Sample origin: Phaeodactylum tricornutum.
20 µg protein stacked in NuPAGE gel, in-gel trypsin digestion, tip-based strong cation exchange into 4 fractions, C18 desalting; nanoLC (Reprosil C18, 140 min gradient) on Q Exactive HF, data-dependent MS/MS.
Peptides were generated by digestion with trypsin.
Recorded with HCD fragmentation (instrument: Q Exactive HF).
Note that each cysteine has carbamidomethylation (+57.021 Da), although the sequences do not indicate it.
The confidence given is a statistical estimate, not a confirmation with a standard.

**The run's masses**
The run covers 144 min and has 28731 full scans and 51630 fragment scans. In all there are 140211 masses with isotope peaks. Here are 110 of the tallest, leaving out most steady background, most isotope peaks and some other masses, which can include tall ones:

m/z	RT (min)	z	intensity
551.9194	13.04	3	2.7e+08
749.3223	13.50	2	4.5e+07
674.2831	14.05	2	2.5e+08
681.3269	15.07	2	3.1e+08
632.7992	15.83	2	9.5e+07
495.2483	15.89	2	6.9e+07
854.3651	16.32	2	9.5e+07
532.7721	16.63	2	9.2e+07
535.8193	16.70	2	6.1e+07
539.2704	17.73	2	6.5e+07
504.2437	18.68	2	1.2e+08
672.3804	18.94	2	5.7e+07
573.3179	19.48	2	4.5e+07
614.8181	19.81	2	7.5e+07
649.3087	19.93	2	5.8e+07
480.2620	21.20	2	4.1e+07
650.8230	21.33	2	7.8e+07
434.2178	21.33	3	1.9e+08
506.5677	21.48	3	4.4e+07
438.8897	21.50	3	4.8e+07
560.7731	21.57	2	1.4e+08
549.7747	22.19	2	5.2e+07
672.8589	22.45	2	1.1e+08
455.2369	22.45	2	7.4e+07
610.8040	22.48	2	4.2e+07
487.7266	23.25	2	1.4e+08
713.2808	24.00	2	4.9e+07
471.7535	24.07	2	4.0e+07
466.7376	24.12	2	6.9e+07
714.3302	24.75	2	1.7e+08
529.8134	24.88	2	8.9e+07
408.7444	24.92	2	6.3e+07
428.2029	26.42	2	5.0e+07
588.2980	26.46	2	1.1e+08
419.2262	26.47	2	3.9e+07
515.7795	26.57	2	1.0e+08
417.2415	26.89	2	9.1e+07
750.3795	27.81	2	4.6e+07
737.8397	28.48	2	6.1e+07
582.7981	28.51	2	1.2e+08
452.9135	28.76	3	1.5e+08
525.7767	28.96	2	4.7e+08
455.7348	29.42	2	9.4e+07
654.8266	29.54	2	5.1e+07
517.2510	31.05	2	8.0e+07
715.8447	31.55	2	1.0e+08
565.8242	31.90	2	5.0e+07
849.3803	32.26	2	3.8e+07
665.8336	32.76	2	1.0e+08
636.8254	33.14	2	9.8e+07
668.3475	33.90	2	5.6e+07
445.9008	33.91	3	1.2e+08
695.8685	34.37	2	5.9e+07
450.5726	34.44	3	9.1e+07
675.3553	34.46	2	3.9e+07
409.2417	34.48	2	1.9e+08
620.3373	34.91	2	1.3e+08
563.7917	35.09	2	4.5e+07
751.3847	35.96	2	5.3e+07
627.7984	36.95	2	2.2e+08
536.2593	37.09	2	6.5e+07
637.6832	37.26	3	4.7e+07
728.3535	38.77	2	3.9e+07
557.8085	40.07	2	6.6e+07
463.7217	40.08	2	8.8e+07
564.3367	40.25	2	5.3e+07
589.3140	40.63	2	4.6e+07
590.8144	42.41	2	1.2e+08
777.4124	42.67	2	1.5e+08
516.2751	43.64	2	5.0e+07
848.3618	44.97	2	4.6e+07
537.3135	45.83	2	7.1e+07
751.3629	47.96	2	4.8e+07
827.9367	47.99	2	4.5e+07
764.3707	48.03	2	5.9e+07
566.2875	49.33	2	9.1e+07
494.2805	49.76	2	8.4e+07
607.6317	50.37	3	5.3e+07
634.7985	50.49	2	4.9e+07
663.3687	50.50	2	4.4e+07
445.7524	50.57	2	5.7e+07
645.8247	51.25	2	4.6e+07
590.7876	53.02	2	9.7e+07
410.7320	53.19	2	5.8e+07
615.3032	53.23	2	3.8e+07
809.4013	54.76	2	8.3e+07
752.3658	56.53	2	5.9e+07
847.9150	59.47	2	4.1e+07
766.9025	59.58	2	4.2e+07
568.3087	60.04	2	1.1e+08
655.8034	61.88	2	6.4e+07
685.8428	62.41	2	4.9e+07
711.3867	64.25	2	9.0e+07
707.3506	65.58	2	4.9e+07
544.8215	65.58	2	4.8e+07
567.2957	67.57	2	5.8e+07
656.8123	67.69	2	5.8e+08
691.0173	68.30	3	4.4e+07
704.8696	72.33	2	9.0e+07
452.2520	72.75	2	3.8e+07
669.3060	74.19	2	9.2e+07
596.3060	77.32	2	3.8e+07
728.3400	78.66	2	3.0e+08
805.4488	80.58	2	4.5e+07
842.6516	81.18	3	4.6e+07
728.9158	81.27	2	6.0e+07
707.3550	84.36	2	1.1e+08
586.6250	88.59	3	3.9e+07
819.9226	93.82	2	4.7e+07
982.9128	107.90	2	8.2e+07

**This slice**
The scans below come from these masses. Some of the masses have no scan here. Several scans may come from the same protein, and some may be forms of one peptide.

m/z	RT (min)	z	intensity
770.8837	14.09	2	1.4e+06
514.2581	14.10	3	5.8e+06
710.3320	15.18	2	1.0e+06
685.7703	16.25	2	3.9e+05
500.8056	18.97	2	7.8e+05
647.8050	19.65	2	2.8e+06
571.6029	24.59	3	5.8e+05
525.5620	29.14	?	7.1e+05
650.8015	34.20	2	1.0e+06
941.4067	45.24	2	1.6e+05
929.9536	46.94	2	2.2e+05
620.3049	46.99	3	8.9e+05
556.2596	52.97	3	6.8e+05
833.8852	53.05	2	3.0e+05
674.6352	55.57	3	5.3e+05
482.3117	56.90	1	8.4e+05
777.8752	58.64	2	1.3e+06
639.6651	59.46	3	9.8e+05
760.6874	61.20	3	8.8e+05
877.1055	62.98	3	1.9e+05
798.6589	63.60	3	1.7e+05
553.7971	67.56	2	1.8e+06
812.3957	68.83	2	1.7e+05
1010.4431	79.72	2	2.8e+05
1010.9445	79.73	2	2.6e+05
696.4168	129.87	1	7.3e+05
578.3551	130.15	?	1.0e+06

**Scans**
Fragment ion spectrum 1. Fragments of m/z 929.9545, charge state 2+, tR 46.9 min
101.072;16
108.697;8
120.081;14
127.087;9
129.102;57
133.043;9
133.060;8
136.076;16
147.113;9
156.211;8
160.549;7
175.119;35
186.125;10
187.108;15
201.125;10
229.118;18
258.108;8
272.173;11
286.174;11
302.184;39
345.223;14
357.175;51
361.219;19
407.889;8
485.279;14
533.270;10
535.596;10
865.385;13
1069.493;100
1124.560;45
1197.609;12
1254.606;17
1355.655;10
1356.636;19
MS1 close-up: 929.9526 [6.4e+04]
Peak identities: immonium Q = 101.072 | immonium F = 120.081 | immonium Y = 136.076 | y_1 = 175.119 | internal-GK = 186.125 | internal-VS = 187.108 | a_2 = 201.125 | b_2 = 229.118 | internal-EQ = 258.108 | b_3 = 357.175 | y_3 = 361.219 | y_5 = 533.270 | y_9 = 1069.493 | y_11 = 1254.606 | y_12 = 1355.655
Putative peptide: VEQFTGKPYEFGDVSR
Reliability: confident, 99%
Competing matches: none found

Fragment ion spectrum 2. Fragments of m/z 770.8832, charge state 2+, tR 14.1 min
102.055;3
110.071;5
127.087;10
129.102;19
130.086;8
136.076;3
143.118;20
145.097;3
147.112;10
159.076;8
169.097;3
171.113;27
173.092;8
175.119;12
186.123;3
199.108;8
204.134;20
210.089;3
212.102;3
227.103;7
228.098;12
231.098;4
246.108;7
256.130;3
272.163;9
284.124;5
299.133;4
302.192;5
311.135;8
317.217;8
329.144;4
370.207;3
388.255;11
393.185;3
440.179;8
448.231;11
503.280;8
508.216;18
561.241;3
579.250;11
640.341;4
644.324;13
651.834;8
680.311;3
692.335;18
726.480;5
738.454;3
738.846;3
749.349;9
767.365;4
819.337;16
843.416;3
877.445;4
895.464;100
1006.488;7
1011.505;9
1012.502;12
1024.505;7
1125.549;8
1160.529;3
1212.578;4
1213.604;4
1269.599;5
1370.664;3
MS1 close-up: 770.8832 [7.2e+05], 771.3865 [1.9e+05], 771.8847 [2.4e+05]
Peak identities: immonium E = 102.055 | immonium H = 110.071 | y_1-H2O = 129.102 | y_1-NH3 = 130.086 | a_2 = 143.118 | internal-AT-CO = 145.097 | y_1 = 147.112 | internal-TG = 159.076 | b_2 = 171.113 | internal-AT = 173.092 | y_2-H2O = 186.123 | internal-EP-CO = 199.108 | y_2 = 204.134 | internal-EP = 227.103 | internal-TGS-H2O = 228.098 | internal-TE = 231.098 | internal-TGS = 246.108 | internal-PGT = 256.130 | b_3 = 272.163 | internal-EPG = 284.124 | y_3 = 317.217 | y_4 = 388.255 | internal-PGTH = 393.185 | y_9++ = 448.231 | y_5 = 503.280 | internal-PGTHD = 508.216 | internal-PGTHDA = 579.250 | y_6 = 640.341 | y_9-H2O = 877.445 | y_9 = 895.464 | y_10-H2O = 1006.488 | y_10 = 1024.505 | y_11 = 1125.549 | y_12 = 1212.578 | y_13 = 1269.599 | y_14 = 1370.664
Putative peptide: VATGSTEPGTHDALGK
Reliability: confident, 99%
Competing matches: none found

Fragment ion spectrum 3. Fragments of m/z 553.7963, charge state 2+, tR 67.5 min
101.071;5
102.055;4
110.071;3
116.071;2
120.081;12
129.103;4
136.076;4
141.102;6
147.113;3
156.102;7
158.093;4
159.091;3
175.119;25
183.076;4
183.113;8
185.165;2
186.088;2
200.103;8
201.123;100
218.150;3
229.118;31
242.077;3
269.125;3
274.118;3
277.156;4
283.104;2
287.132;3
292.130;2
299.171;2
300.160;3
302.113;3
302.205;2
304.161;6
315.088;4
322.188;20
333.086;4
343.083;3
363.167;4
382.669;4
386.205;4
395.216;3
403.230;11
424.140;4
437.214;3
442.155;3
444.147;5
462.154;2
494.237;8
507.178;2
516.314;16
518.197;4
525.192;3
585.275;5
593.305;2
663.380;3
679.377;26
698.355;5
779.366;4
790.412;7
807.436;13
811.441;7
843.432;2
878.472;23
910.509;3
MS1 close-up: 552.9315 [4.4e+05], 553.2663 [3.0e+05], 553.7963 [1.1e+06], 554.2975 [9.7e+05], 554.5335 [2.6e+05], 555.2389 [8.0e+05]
Peak identities: immonium Q = 101.071 | immonium E = 102.055 | immonium Y = 136.076 | y_1-NH3 = 158.093 | y_1 = 175.119 | internal-AQ = 200.103 | a_2 = 201.123 | b_2 = 229.118 | internal-YL = 277.156 | y_2-NH3 = 287.132 | internal-QY = 292.130 | y_2 = 304.161 | internal-AQY = 363.167 | y_3-NH3 = 386.205 | y_6-H2O++ = 395.216 | y_3 = 403.230 | y_4 = 516.314 | y_5 = 679.377 | y_6-NH3 = 790.412 | y_6 = 807.436 | y_7 = 878.472
Putative peptide: DLAQYLVER
Reliability: confident, 99%
Competing matches: none found

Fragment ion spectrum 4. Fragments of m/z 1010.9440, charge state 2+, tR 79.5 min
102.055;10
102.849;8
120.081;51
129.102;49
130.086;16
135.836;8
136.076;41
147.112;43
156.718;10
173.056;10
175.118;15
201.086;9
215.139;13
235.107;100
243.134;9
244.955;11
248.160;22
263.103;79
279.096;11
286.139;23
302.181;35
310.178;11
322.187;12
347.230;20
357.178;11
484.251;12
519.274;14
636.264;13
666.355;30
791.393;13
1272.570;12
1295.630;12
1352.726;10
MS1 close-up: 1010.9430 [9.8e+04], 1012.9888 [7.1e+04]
Peak identities: immonium E = 102.055 | immonium F = 120.081 | y_1-H2O = 129.102 | y_1-NH3 = 130.086 | immonium Y = 136.076 | y_1 = 147.112 | internal-GD = 173.056 | internal-EA = 201.086 | a_2 = 235.107 | y_2 = 248.160 | b_2 = 263.103 | internal-LGD = 286.139 | y_3 = 347.230 | y_5 = 519.274 | y_6 = 666.355 | y_11 = 1272.570
Putative peptide: DFLGDEAAENYEFGDVTK picked at isotope +1
Reliability: fairly confident, 90%
Competing matches: none found

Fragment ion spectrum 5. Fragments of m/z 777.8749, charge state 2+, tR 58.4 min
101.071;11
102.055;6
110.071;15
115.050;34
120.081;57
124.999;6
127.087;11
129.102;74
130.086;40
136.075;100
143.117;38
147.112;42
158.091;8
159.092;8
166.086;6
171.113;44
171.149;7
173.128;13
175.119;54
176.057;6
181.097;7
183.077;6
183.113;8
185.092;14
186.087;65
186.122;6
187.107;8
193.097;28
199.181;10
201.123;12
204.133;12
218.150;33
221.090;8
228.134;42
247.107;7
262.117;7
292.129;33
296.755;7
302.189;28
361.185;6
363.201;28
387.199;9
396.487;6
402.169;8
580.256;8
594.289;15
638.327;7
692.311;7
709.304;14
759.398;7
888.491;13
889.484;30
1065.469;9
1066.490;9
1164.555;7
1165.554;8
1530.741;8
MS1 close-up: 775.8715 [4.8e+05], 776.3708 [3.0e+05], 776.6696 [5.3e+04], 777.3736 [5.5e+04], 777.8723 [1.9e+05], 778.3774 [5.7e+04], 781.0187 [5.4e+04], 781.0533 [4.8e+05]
Peak identities: immonium Q = 101.071 | immonium F = 120.081 | y_1-H2O = 129.102 | y_1-NH3 = 130.086 | immonium Y = 136.075 | a_2 = 143.117 | y_1 = 147.112 | b_2 = 171.113 | internal-GY-CO = 193.097 | y_2-NH3 = 201.123 | y_2 = 218.150 | internal-GY = 221.090 | b_3 = 228.134 | internal-NF = 262.117 | internal-AGY = 292.129 | y_5 = 594.289 | y_6 = 709.304 | y_9 = 1065.469 | y_10 = 1164.555 | y_10 M+1 = 1165.554
Putative peptide: VAGYVDQLDNFDAK
Reliability: confident, 99%
Competing matches: none found

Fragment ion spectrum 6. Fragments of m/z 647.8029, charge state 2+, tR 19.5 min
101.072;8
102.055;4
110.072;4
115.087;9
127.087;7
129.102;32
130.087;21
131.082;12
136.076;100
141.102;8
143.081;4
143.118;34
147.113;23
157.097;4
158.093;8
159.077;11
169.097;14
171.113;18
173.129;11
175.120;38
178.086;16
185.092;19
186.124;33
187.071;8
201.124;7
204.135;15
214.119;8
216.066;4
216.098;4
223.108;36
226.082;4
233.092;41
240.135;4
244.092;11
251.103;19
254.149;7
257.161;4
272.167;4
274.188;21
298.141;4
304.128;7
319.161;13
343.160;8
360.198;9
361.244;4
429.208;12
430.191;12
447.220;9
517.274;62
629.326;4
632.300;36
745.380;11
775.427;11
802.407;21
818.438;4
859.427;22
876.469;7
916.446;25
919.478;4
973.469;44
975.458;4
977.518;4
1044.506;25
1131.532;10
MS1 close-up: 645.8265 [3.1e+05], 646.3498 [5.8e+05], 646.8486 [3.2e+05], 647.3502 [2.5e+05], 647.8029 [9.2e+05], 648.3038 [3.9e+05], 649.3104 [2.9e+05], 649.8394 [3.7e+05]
Peak identities: immonium E = 102.055 | internal-SA-CO = 131.082 | immonium Y = 136.076 | internal-GL-CO = 143.118 | y_1-NH3 = 158.093 | internal-SA = 159.077 | internal-GL = 171.113 | y_1 = 175.120 | internal-GE = 187.071 | internal-SAG = 216.098 | a_2 = 223.108 | internal-GGE-H2O = 226.082 | b_2-H2O = 233.092 | internal-GGE = 244.092 | b_2 = 251.103 | y_2-NH3 = 257.161 | y_2 = 274.188 | b_3-H2O = 304.128 | internal-GGLD = 343.160 | y_5 = 517.274 | y_6 = 632.300 | y_7 = 745.380 | y_8 = 802.407 | y_9 = 859.427 | y_10 = 916.446 | y_11 = 973.469 | y_12 = 1044.506 | y_13 = 1131.532
Putative peptide: YSAGGGGLDGGEVR
Reliability: confident, 99%
Competing matches: none found

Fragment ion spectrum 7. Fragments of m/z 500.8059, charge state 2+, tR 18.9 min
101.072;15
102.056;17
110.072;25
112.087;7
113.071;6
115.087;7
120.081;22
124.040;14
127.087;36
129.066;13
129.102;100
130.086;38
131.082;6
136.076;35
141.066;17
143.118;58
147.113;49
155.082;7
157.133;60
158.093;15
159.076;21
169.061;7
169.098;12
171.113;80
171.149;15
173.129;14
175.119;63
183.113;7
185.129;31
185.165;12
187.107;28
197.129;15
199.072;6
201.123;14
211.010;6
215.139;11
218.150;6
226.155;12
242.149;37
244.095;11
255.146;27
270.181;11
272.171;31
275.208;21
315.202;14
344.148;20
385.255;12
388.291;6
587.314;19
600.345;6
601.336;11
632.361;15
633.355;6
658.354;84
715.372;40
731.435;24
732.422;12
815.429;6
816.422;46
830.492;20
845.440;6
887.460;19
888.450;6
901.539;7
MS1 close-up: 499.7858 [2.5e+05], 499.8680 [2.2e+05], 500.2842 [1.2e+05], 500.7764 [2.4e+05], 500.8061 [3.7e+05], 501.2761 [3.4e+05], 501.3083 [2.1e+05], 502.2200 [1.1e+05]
Peak identities: immonium E = 102.056 | y_1-H2O = 129.102 | y_1-NH3 = 130.086 | a_2 = 143.118 | y_1 = 147.113 | b_2 = 171.113 | b_3 = 270.181 | y_2 = 275.208 | internal-VED = 344.148 | y_3 = 388.291 | y_5 = 632.361 | y_6 = 731.435 | y_7 = 830.492 | y_8 = 901.539
Putative peptide: VAVVEDLKK
Reliability: confident, 99%
Competing matches: none found

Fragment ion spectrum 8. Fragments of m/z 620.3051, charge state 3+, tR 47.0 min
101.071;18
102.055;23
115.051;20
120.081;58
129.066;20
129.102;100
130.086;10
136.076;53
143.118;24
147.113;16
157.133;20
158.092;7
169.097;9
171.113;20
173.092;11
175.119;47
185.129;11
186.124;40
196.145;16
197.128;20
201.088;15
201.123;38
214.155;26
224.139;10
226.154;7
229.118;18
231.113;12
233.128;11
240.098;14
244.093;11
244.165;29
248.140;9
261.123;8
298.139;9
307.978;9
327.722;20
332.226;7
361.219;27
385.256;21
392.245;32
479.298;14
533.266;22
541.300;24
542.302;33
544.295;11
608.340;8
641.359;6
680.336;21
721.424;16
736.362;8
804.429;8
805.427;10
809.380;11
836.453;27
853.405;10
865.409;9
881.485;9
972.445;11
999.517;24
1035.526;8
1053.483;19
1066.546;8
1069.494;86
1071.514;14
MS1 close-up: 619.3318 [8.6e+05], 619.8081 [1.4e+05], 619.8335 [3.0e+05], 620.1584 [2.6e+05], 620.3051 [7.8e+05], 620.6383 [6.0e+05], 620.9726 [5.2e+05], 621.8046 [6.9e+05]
The same neutral mass as scan 1, at another charge and at about the same time. Shared peaks include that scan's b_2, y_1, y_3, y_5 and y_9.
Peak identities: immonium Q = 101.071 | immonium E = 102.055 | immonium F = 120.081 | immonium Y = 136.076 | y_1-NH3 = 158.092 | y_1 = 175.119 | a_2 = 201.123 | b_2 = 229.118 | y_3 = 361.219 | y_5 = 533.266 | y_6 = 680.336 | y_7 = 809.380 | y_8 = 972.445 | y_9 = 1069.494
Putative peptide: VEQFTGKPYEFGDVSR
Reliability: confident, 99%
Competing matches: none found

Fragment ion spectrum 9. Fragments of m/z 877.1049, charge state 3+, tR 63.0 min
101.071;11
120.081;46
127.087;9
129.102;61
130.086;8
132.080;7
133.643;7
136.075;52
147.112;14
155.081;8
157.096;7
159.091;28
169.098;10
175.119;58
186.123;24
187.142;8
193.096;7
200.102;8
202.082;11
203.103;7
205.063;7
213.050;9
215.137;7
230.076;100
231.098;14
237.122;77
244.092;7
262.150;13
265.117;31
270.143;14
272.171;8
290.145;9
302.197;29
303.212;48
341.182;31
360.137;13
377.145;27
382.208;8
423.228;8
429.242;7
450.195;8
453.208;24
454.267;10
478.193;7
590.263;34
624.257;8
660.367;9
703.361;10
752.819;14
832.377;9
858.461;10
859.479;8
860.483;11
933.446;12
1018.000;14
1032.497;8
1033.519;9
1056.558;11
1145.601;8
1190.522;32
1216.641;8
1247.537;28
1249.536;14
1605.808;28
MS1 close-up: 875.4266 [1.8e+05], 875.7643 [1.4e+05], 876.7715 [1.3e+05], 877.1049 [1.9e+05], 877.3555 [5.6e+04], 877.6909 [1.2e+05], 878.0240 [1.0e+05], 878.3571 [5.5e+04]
Peak identities: immonium Y = 136.075 | y_1 = 175.119 | a_2 = 237.122 | internal-AGD = 244.092 | b_2 = 265.117 | y_2 = 303.212 | internal-TEE = 360.137 | b_5 = 624.257 | y_5 = 660.367 | y_15-H2O++ = 858.461 | y_7 = 860.483 | y_10 = 1145.601 | y_11 = 1216.641 | y_14 = 1605.808
Putative peptide: TYTEELTGKPYEAGDLSIELDKR picked at isotope +1
Reliability: fairly confident, 90%
Competing matches: none found

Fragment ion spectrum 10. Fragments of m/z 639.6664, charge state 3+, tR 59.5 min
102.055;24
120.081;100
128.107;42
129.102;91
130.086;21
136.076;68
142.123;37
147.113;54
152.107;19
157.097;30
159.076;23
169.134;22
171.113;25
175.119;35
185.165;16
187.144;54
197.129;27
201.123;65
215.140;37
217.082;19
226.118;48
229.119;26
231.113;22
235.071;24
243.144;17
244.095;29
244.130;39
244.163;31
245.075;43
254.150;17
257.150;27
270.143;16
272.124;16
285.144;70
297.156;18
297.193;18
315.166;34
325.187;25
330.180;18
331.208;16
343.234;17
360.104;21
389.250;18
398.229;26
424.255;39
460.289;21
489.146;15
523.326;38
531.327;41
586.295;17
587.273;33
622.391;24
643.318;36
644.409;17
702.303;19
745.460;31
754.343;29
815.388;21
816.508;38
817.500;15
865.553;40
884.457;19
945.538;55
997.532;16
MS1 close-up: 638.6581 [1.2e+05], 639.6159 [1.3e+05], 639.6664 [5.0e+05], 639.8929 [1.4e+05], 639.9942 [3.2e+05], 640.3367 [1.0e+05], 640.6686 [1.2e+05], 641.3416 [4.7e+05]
Peak identities: immonium E = 102.055 | y_1-H2O = 129.102 | y_1-NH3 = 130.086 | y_1 = 147.113 | a_2 = 187.144 | b_2-H2O = 197.129 | b_2 = 215.140 | a_3 = 244.163 | b_3-H2O = 254.150 | internal-GVD = 272.124 | internal-DED = 360.104 | y_3 = 389.250 | y_4 = 460.289 | internal-DEDE = 489.146 | y_5 = 531.327 | y_6 = 644.409 | y_7 = 745.460 | y_8 = 816.508 | y_9 = 945.538
Putative peptide: LTGVDEDEIEATIAANKK
Reliability: confident, 99%
Competing matches: none found

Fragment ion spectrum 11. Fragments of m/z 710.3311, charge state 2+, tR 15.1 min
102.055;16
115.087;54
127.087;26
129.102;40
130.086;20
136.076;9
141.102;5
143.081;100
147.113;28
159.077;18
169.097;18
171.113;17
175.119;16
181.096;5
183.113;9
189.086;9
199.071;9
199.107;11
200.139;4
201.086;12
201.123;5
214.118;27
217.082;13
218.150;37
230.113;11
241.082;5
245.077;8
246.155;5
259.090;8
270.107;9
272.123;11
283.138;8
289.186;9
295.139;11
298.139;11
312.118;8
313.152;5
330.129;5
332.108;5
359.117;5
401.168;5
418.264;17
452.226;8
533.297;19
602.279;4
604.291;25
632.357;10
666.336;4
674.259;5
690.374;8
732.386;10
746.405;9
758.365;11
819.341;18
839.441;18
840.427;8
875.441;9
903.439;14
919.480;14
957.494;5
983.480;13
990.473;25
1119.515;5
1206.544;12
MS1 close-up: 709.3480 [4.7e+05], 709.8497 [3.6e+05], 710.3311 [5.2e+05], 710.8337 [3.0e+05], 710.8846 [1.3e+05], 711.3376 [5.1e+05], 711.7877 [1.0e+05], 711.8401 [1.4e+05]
Peak identities: immonium E = 102.055 | a_2 = 115.087 | y_1-H2O = 129.102 | y_1-NH3 = 130.086 | b_2 = 143.081 | y_1 = 147.113 | internal-AS = 159.077 | internal-VA = 171.113 | internal-SE-CO = 189.086 | internal-SE-H2O = 199.071 | y_2-H2O = 200.139 | y_2-NH3 = 201.123 | b_3 = 214.118 | internal-SE = 217.082 | y_2 = 218.150 | internal-AAS = 230.113 | internal-ED = 245.077 | b_4-H2O = 283.138 | internal-SED = 332.108 | internal-DEN = 359.117 | y_4 = 418.264 | y_5 = 533.297 | y_6 = 632.357 | b_7 = 674.259 | y_7 = 746.405 | y_8 = 875.441 | y_9 = 990.473 | y_10 = 1119.515 | y_11 = 1206.544
Putative peptide: AAASEDENVDTVAK
Reliability: confident, 99%
Competing matches: none found

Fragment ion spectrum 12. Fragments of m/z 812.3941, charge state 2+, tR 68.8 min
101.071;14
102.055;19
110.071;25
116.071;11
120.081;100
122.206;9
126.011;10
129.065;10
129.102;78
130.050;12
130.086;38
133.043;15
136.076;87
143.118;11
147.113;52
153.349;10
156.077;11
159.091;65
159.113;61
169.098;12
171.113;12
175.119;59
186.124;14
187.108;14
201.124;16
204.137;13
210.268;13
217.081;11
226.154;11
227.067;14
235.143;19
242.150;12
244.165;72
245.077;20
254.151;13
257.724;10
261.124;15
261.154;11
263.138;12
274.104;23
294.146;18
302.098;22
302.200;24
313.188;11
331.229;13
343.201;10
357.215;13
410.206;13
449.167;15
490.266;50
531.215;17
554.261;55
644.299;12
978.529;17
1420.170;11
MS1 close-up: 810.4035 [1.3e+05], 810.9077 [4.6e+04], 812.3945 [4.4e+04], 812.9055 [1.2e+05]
Peak identities: immonium Q = 101.071 | y_1-H2O = 129.102 | y_1-NH3 = 130.086 | immonium Y = 136.076 | y_1 = 147.113 | immonium W = 159.091 | b_3 = 274.104 | y_2 = 294.146 | internal-ALQ = 313.188 | y_4-CH4SO = 490.266 | b_5 = 531.215 | y_4 = 554.261 | b_6 = 644.299
Putative peptide: TGDWALQLGQPYM[+15.9949]K
Reliability: fairly confident, 90%
Competing matches: none found

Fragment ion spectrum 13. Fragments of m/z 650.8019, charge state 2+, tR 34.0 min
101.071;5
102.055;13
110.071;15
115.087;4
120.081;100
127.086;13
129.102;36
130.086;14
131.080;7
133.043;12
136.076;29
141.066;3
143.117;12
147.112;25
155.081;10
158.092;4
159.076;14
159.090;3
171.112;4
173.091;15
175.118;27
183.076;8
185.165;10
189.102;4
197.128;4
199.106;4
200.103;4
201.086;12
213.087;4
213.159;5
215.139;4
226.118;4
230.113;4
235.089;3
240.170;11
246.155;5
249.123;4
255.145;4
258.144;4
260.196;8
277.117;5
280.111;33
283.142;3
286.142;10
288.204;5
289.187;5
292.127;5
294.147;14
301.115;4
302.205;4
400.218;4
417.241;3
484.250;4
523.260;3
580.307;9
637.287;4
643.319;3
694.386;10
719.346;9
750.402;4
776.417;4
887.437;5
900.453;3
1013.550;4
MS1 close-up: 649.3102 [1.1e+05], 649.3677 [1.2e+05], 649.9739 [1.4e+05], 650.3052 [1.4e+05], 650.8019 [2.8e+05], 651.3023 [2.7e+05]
Peak identities: immonium Q = 101.071 | immonium E = 102.055 | immonium F = 120.081 | y_1-H2O = 129.102 | y_1-NH3 = 130.086 | a_1 = 133.043 | immonium Y = 136.076 | y_1 = 147.112 | a_2 = 280.111 | y_3 = 289.187 | internal-NEG = 301.115 | y_4-NH3 = 400.218 | y_4 = 417.241 | y_5 = 580.307 | y_7 = 750.402
Putative peptide: CFNEGLYQAAK
Reliability: confident, 98%
Competing matches: none found

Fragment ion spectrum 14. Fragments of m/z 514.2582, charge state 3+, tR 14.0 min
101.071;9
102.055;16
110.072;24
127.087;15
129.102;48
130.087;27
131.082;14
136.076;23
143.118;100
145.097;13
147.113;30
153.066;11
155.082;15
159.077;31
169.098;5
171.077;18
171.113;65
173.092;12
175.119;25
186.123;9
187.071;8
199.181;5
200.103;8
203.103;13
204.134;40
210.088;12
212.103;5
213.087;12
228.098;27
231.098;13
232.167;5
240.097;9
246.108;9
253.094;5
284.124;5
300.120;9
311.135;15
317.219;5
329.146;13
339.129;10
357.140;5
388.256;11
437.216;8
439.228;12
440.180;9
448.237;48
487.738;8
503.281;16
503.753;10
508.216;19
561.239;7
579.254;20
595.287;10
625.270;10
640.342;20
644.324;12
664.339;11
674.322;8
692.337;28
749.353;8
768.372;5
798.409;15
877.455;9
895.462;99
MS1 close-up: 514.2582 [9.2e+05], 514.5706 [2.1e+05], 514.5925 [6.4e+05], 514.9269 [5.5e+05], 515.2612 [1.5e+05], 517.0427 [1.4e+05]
The same neutral mass as scan 2, at another charge and at about the same time. Shared peaks include that scan's y_1, y_2, y_3, y_4, y_5, y_6, y_9 and y_9++.
Peak identities: immonium E = 102.055 | immonium H = 110.072 | internal-PG-CO = 127.087 | y_1-H2O = 129.102 | y_1-NH3 = 130.087 | internal-TG-CO = 131.082 | a_2 = 143.118 | internal-AT-CO = 145.097 | y_1 = 147.113 | internal-PG = 155.082 | internal-TG = 159.077 | b_2 = 171.113 | internal-AT = 173.092 | y_2-H2O = 186.123 | internal-DA = 187.071 | internal-TE-CO = 203.103 | y_2 = 204.134 | internal-TE-H2O = 213.087 | internal-TGS-H2O = 228.098 | internal-TE = 231.098 | internal-TGS = 246.108 | internal-HD = 253.094 | internal-EPG = 284.124 | y_3 = 317.219 | y_4 = 388.256 | internal-HDAL = 437.216 | y_9-H2O++ = 439.228 | y_9++ = 448.237 | y_5 = 503.281 | y_10-H2O++ = 503.753 | internal-PGTHD = 508.216 | internal-PGTHDA = 579.254 | y_6 = 640.342 | y_8 = 798.409 | y_9-H2O = 877.455 | y_9 = 895.462
Putative peptide: VATGSTEPGTHDALGK
Reliability: confident, 99%
Competing matches: none found

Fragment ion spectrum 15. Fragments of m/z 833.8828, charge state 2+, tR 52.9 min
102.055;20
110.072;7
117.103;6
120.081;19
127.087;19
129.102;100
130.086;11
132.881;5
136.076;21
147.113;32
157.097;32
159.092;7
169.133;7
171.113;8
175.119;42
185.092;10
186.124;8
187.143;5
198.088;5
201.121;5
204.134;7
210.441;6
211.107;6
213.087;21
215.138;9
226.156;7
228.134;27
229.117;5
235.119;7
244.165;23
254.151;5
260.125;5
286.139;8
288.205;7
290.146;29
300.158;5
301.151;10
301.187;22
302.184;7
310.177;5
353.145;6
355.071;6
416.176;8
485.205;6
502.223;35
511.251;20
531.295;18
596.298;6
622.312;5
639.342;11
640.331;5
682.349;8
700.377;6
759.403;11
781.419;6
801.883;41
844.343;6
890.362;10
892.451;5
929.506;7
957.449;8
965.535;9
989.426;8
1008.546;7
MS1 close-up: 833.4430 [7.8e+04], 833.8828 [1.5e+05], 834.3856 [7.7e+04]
Peak identities: immonium E = 102.055 | immonium F = 120.081 | y_1-H2O = 129.102 | y_1-NH3 = 130.086 | y_1 = 147.113 | b_2 = 186.124 | y_2-H2O = 226.156 | y_2 = 244.165 | b_3 = 301.151 | y_3 = 301.187 | b_4 = 416.176 | y_5-CH4SO = 531.295 | y_7-CH4SO = 759.403 | precursor-CH4SO++ = 801.883 | y_9-CH4SO = 929.506 | b_9 = 957.449
Putative peptide: KGDDEEAVIDM[+15.9949]FGPK
Reliability: confident, 99%
Competing matches: none found

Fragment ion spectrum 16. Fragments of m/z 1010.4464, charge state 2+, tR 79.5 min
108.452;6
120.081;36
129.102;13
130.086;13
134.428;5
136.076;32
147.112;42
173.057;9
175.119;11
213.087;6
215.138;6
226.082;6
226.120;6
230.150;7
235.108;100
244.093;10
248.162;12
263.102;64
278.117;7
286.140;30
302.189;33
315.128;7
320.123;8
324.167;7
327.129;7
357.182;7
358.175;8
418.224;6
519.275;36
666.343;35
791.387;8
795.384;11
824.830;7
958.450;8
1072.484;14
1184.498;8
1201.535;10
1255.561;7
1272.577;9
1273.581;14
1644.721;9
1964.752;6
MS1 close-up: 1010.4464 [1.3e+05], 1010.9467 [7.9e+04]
Peak identities: immonium F = 120.081 | y_1-H2O = 129.102 | y_1-NH3 = 130.086 | immonium Y = 136.076 | y_1 = 147.112 | internal-GD = 173.057 | internal-EN-H2O = 226.082 | y_2-H2O = 230.150 | a_2 = 235.108 | internal-EN = 244.093 | y_2 = 248.162 | b_2 = 263.102 | internal-LGD = 286.140 | internal-AEN = 315.128 | internal-FGD = 320.123 | b_3-H2O = 358.175 | y_5 = 519.275 | y_6 = 666.343 | y_7 = 795.384 | y_8 = 958.450 | y_9 = 1072.484 | y_10-NH3 = 1184.498 | y_10 = 1201.535 | y_11-NH3 = 1255.561 | y_11 = 1272.577 | y_11 M+1 = 1273.581 | y_15 = 1644.721
Putative peptide: DFLGDEAAENYEFGDVTK
Reliability: confident, 99%
Competing matches: none found

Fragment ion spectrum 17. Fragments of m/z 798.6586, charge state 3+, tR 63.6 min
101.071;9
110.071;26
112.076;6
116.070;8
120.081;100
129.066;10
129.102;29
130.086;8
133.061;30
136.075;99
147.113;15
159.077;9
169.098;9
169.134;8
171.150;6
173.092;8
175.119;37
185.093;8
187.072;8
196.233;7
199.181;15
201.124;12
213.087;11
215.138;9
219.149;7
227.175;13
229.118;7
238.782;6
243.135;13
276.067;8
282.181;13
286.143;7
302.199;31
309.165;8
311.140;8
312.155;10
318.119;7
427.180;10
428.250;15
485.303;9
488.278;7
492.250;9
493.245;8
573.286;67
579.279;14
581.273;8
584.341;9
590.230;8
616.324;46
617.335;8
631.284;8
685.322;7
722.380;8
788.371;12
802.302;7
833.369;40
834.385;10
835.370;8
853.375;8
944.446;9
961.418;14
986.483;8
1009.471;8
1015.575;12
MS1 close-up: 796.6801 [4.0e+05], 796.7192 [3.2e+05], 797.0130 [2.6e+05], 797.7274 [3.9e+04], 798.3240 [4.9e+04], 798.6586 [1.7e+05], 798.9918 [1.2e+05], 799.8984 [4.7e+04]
Peak identities: immonium Q = 101.071 | immonium H = 110.071 | immonium F = 120.081 | immonium Y = 136.075 | y_1 = 175.119 | b_2 = 276.067 | internal-PAL = 282.181 | y_2-NH3 = 318.119 | y_5 = 616.324 | y_7 = 833.369 | y_8 = 961.418
Putative peptide: DCGSYYHECFLQGCPALCR picked at isotope +1
Reliability: tentative, 60%
Competing matches: none found

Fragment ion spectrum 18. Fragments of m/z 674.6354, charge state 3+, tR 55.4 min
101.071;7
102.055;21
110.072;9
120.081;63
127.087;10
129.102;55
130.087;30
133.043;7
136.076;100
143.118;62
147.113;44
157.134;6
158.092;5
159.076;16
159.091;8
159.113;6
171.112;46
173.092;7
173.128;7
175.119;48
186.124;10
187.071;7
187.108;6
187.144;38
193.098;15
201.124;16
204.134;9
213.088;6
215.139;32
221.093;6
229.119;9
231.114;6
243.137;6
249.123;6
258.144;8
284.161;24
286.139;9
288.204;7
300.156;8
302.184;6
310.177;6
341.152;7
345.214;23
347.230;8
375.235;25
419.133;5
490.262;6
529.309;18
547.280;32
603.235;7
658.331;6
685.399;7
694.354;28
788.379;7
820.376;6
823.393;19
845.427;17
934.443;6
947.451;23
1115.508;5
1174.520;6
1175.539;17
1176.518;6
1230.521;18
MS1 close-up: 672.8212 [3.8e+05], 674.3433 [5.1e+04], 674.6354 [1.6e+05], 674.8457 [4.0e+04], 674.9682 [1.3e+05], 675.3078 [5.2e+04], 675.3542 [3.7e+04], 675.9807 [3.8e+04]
Peak identities: immonium E = 102.055 | immonium F = 120.081 | immonium C(cam) = 133.043 | immonium Y = 136.076 | a_2 = 143.118 | y_1-NH3 = 158.092 | b_2 = 171.112 | internal-LS-CO = 173.128 | y_1 = 175.119 | internal-GK = 186.124 | internal-LS = 201.124 | internal-DL = 229.119 | internal-GDL = 286.139 | b_3 = 300.156 | y_3 = 375.235 | y_4 = 490.262 | y_5 = 547.280 | y_6 = 694.354 | y_7 = 823.393 | y_9 = 1115.508 | y_10 = 1230.521
Putative peptide: VAEFCGKDEYEFGDLSR
Reliability: confident, 99%
Competing matches: none found

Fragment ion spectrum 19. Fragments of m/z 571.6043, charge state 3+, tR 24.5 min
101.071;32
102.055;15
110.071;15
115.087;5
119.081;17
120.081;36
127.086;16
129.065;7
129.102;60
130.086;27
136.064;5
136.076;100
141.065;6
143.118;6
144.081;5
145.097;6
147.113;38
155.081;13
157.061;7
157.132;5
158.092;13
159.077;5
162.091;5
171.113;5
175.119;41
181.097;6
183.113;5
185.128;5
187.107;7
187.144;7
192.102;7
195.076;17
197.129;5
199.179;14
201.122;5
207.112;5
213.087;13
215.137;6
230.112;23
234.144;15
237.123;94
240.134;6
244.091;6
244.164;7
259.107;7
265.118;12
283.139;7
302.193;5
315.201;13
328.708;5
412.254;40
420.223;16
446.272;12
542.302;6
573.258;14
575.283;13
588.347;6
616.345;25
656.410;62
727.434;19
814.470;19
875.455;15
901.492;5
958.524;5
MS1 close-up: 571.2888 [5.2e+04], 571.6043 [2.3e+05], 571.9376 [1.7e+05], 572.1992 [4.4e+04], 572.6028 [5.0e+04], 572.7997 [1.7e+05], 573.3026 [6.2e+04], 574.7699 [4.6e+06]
Peak identities: immonium Q = 101.071 | immonium E = 102.055 | y_1-H2O = 129.102 | y_1-NH3 = 130.086 | immonium Y = 136.076 | y_1 = 147.113 | y_2 = 234.144 | a_2 = 237.123 | b_2 = 265.118 | y_3 = 420.223 | y_5 = 616.345
Putative peptide: TYATQCDEKPVWSK
Reliability: fairly confident, 90%
Competing matches: none found

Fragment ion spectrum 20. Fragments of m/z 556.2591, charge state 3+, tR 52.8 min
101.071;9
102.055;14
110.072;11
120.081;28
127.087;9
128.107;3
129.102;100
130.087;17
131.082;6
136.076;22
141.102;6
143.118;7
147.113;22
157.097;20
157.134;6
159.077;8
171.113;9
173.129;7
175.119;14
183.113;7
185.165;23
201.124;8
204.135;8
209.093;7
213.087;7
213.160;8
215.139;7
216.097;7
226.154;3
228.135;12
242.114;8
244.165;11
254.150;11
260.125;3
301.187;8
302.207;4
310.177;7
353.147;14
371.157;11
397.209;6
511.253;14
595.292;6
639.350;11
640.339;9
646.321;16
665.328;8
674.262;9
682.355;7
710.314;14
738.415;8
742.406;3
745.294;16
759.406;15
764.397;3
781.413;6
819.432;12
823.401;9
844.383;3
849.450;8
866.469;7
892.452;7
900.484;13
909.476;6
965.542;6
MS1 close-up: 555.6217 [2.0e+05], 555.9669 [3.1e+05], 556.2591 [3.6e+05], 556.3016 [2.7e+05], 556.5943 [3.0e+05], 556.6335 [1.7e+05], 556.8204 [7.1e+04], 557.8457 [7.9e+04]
The same neutral mass as scan 15, in a different charge state and at about the same time. Recurring here: scan 15's y_1, y_2 and y_3.
Peak identities: immonium E = 102.055 | immonium F = 120.081 | y_1-H2O = 129.102 | y_1-NH3 = 130.087 | y_1 = 147.113 | y_2-H2O = 226.154 | y_2 = 244.165 | y_3 = 301.187 | y_5 = 595.292 | y_6-CH4SO = 646.321 | b_6 = 674.262 | y_6 = 710.314 | b_7 = 745.294 | y_7-CH4SO = 759.406 | y_7 = 823.401
Putative peptide: KGDDEEAVIDM[+15.9949]FGPK
Reliability: confident, 99%
Competing matches: none found

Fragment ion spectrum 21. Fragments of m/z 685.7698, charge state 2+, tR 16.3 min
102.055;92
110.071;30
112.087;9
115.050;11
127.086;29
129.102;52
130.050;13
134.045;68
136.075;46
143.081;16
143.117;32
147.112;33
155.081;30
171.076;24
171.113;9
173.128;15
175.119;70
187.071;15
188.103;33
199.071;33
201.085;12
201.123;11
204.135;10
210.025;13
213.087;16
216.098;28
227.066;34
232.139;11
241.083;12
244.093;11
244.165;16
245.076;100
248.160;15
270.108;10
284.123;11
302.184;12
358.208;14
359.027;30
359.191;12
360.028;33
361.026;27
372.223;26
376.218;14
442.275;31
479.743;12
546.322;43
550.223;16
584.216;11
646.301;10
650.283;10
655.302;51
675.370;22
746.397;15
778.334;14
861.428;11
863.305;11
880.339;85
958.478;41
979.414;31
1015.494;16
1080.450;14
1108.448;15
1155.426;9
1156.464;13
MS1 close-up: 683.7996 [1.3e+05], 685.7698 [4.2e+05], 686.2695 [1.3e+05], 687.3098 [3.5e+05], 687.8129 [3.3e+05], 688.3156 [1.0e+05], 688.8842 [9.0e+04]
Peak identities: immonium E = 102.055 | immonium R-NH3 = 112.087 | y_1 = 134.045 | immonium Y = 136.075 | a_2 = 188.103 | b_2-NH3 = 199.071 | b_2 = 216.098 | y_2-H2O = 245.076 | internal-DYRD = 550.223 | b_5 = 650.283 | b_7-NH3 = 863.305 | b_7 = 880.339 | b_8 = 979.414 | a_9 = 1080.450 | b_9 = 1108.448 | y_9 = 1155.426
Putative peptide: NTDYRDDVEED
Reliability: confident, 99%
Competing matches: none found

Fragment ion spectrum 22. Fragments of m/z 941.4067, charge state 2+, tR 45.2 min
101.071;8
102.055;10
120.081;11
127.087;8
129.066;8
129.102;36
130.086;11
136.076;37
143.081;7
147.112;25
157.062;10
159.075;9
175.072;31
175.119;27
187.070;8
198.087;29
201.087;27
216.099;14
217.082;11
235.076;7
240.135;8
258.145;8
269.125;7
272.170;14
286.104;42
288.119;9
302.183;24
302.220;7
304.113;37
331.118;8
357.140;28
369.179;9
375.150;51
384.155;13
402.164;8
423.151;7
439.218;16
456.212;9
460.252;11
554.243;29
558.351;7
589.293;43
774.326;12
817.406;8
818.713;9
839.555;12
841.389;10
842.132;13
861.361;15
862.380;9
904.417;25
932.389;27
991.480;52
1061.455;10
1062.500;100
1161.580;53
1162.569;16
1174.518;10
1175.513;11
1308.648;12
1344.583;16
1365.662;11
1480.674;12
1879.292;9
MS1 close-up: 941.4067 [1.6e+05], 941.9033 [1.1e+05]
Peak identities: immonium E = 102.055 | y_1-H2O = 129.102 | y_1-NH3 = 130.086 | immonium Y = 136.076 | y_1 = 147.112 | b_2-H2O = 157.062 | b_2 = 175.072 | internal-ASG-H2O = 198.087 | internal-ASG = 216.099 | y_2-H2O = 258.145 | b_3-H2O = 286.104 | internal-SEA = 288.119 | b_3 = 304.113 | b_4-H2O = 357.140 | b_4 = 375.150 | internal-SGYD = 423.151 | y_3 = 439.218 | b_5-H2O = 456.212 | y_4 = 554.243 | y_6 = 774.326 | y_7 = 861.361 | y_8 = 932.389 | y_9 = 1061.455 | y_10 = 1174.518 | y_10 M+1 = 1175.513
Putative peptide: SSEAVSM[+15.9949]LEASGYDYEK
Reliability: confident, 99%
Competing matches: none found

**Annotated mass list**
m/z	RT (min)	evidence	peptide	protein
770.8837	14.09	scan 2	VATGSTEPGTHDALGK	CHC
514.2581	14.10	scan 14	VATGSTEPGTHDALGK	CHC
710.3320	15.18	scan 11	AAASEDENVDTVAK	Uncharacterized protein (A0A8J9X7Y4)
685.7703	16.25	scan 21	NTDYRDDVEED	Transmembrane protein (A0A8J9SB09)
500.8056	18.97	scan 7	VAVVEDLKK	Uncharacterized protein (A0A8J9X7Y4)
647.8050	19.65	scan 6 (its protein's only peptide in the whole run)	YSAGGGGLDGGEVR	HSF-type DNA-binding domain-containing protein (B7GB24) (rests on one peptide)
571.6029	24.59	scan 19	TYATQCDEKPVWSK	CHC
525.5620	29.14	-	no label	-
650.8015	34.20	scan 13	CFNEGLYQAAK	CHC
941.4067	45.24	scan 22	SSEAVSM[+15.9949]LEASGYDYEK	Glutaredoxin domain-containing protein (A0A8J9X5N9)
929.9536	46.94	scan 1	VEQFTGKPYEFGDVSR	Uncharacterized protein (A0A8J9X7Y4)
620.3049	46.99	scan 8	VEQFTGKPYEFGDVSR	Uncharacterized protein (A0A8J9X7Y4)
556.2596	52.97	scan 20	KGDDEEAVIDM[+15.9949]FGPK	Transmembrane protein (A0A8J9SB09)
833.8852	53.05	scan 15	KGDDEEAVIDM[+15.9949]FGPK	Transmembrane protein (A0A8J9SB09)
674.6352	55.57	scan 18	VAEFCGKDEYEFGDLSR	Uncharacterized protein (A0A8J9X7Y4)
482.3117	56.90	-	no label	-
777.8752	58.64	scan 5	VAGYVDQLDNFDAK	CHC
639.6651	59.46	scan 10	LTGVDEDEIEATIAANKK	Glutaredoxin domain-containing protein (A0A8J9X5N9)
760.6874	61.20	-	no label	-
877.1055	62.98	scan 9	TYTEELTGKPYEAGDLSIELDKR picked at isotope +1	Uncharacterized protein (A0A8J9X7Y4)
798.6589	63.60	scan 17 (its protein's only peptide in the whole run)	DCGSYYHECFLQGCPALCR picked at isotope +1 (uncertain)	HSF-type DNA-binding domain-containing protein (B7GB24), if the peptide is right (rests on one peptide)
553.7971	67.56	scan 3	DLAQYLVER	CHC
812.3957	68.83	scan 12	TGDWALQLGQPYM[+15.9949]K	CHC
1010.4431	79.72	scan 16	DFLGDEAAENYEFGDVTK	Uncharacterized protein (A0A8J9X7Y4)
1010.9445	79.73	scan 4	DFLGDEAAENYEFGDVTK picked at isotope +1	Uncharacterized protein (A0A8J9X7Y4)
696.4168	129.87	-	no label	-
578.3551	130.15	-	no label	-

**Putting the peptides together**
- Scans 1, 4, 7, 8, 9, 11, 16 and 18: 6 peptides of Uncharacterized protein (PTTT1_LOCUS39755, A0A8J9X7Y4). These scans cover residues 57-70, 116-124, 176-198, 203-219, 229-244 and 256-273 of its 307 residues.
- Scans 2, 3, 5, 12, 13, 14 and 19: 6 peptides of Clathrin heavy chain (CHC, B7G4Y3). These scans cover residues 853-868, 931-939, 1036-1049, 1108-1121, 1216-1226 and 1452-1465 of its 1702 residues.
- Scans 10 and 22: 2 peptides of Glutaredoxin domain-containing protein (PTTT1_LOCUS42024, A0A8J9X5N9). These scans cover residues 74-91 and 106-122 of its 201 residues.
- Scans 15, 20 and 21: 2 peptides of Transmembrane protein (PTTT1_LOCUS33271, A0A8J9SB09). These scans cover residues 15-29 and 303-313 of its 313 residues.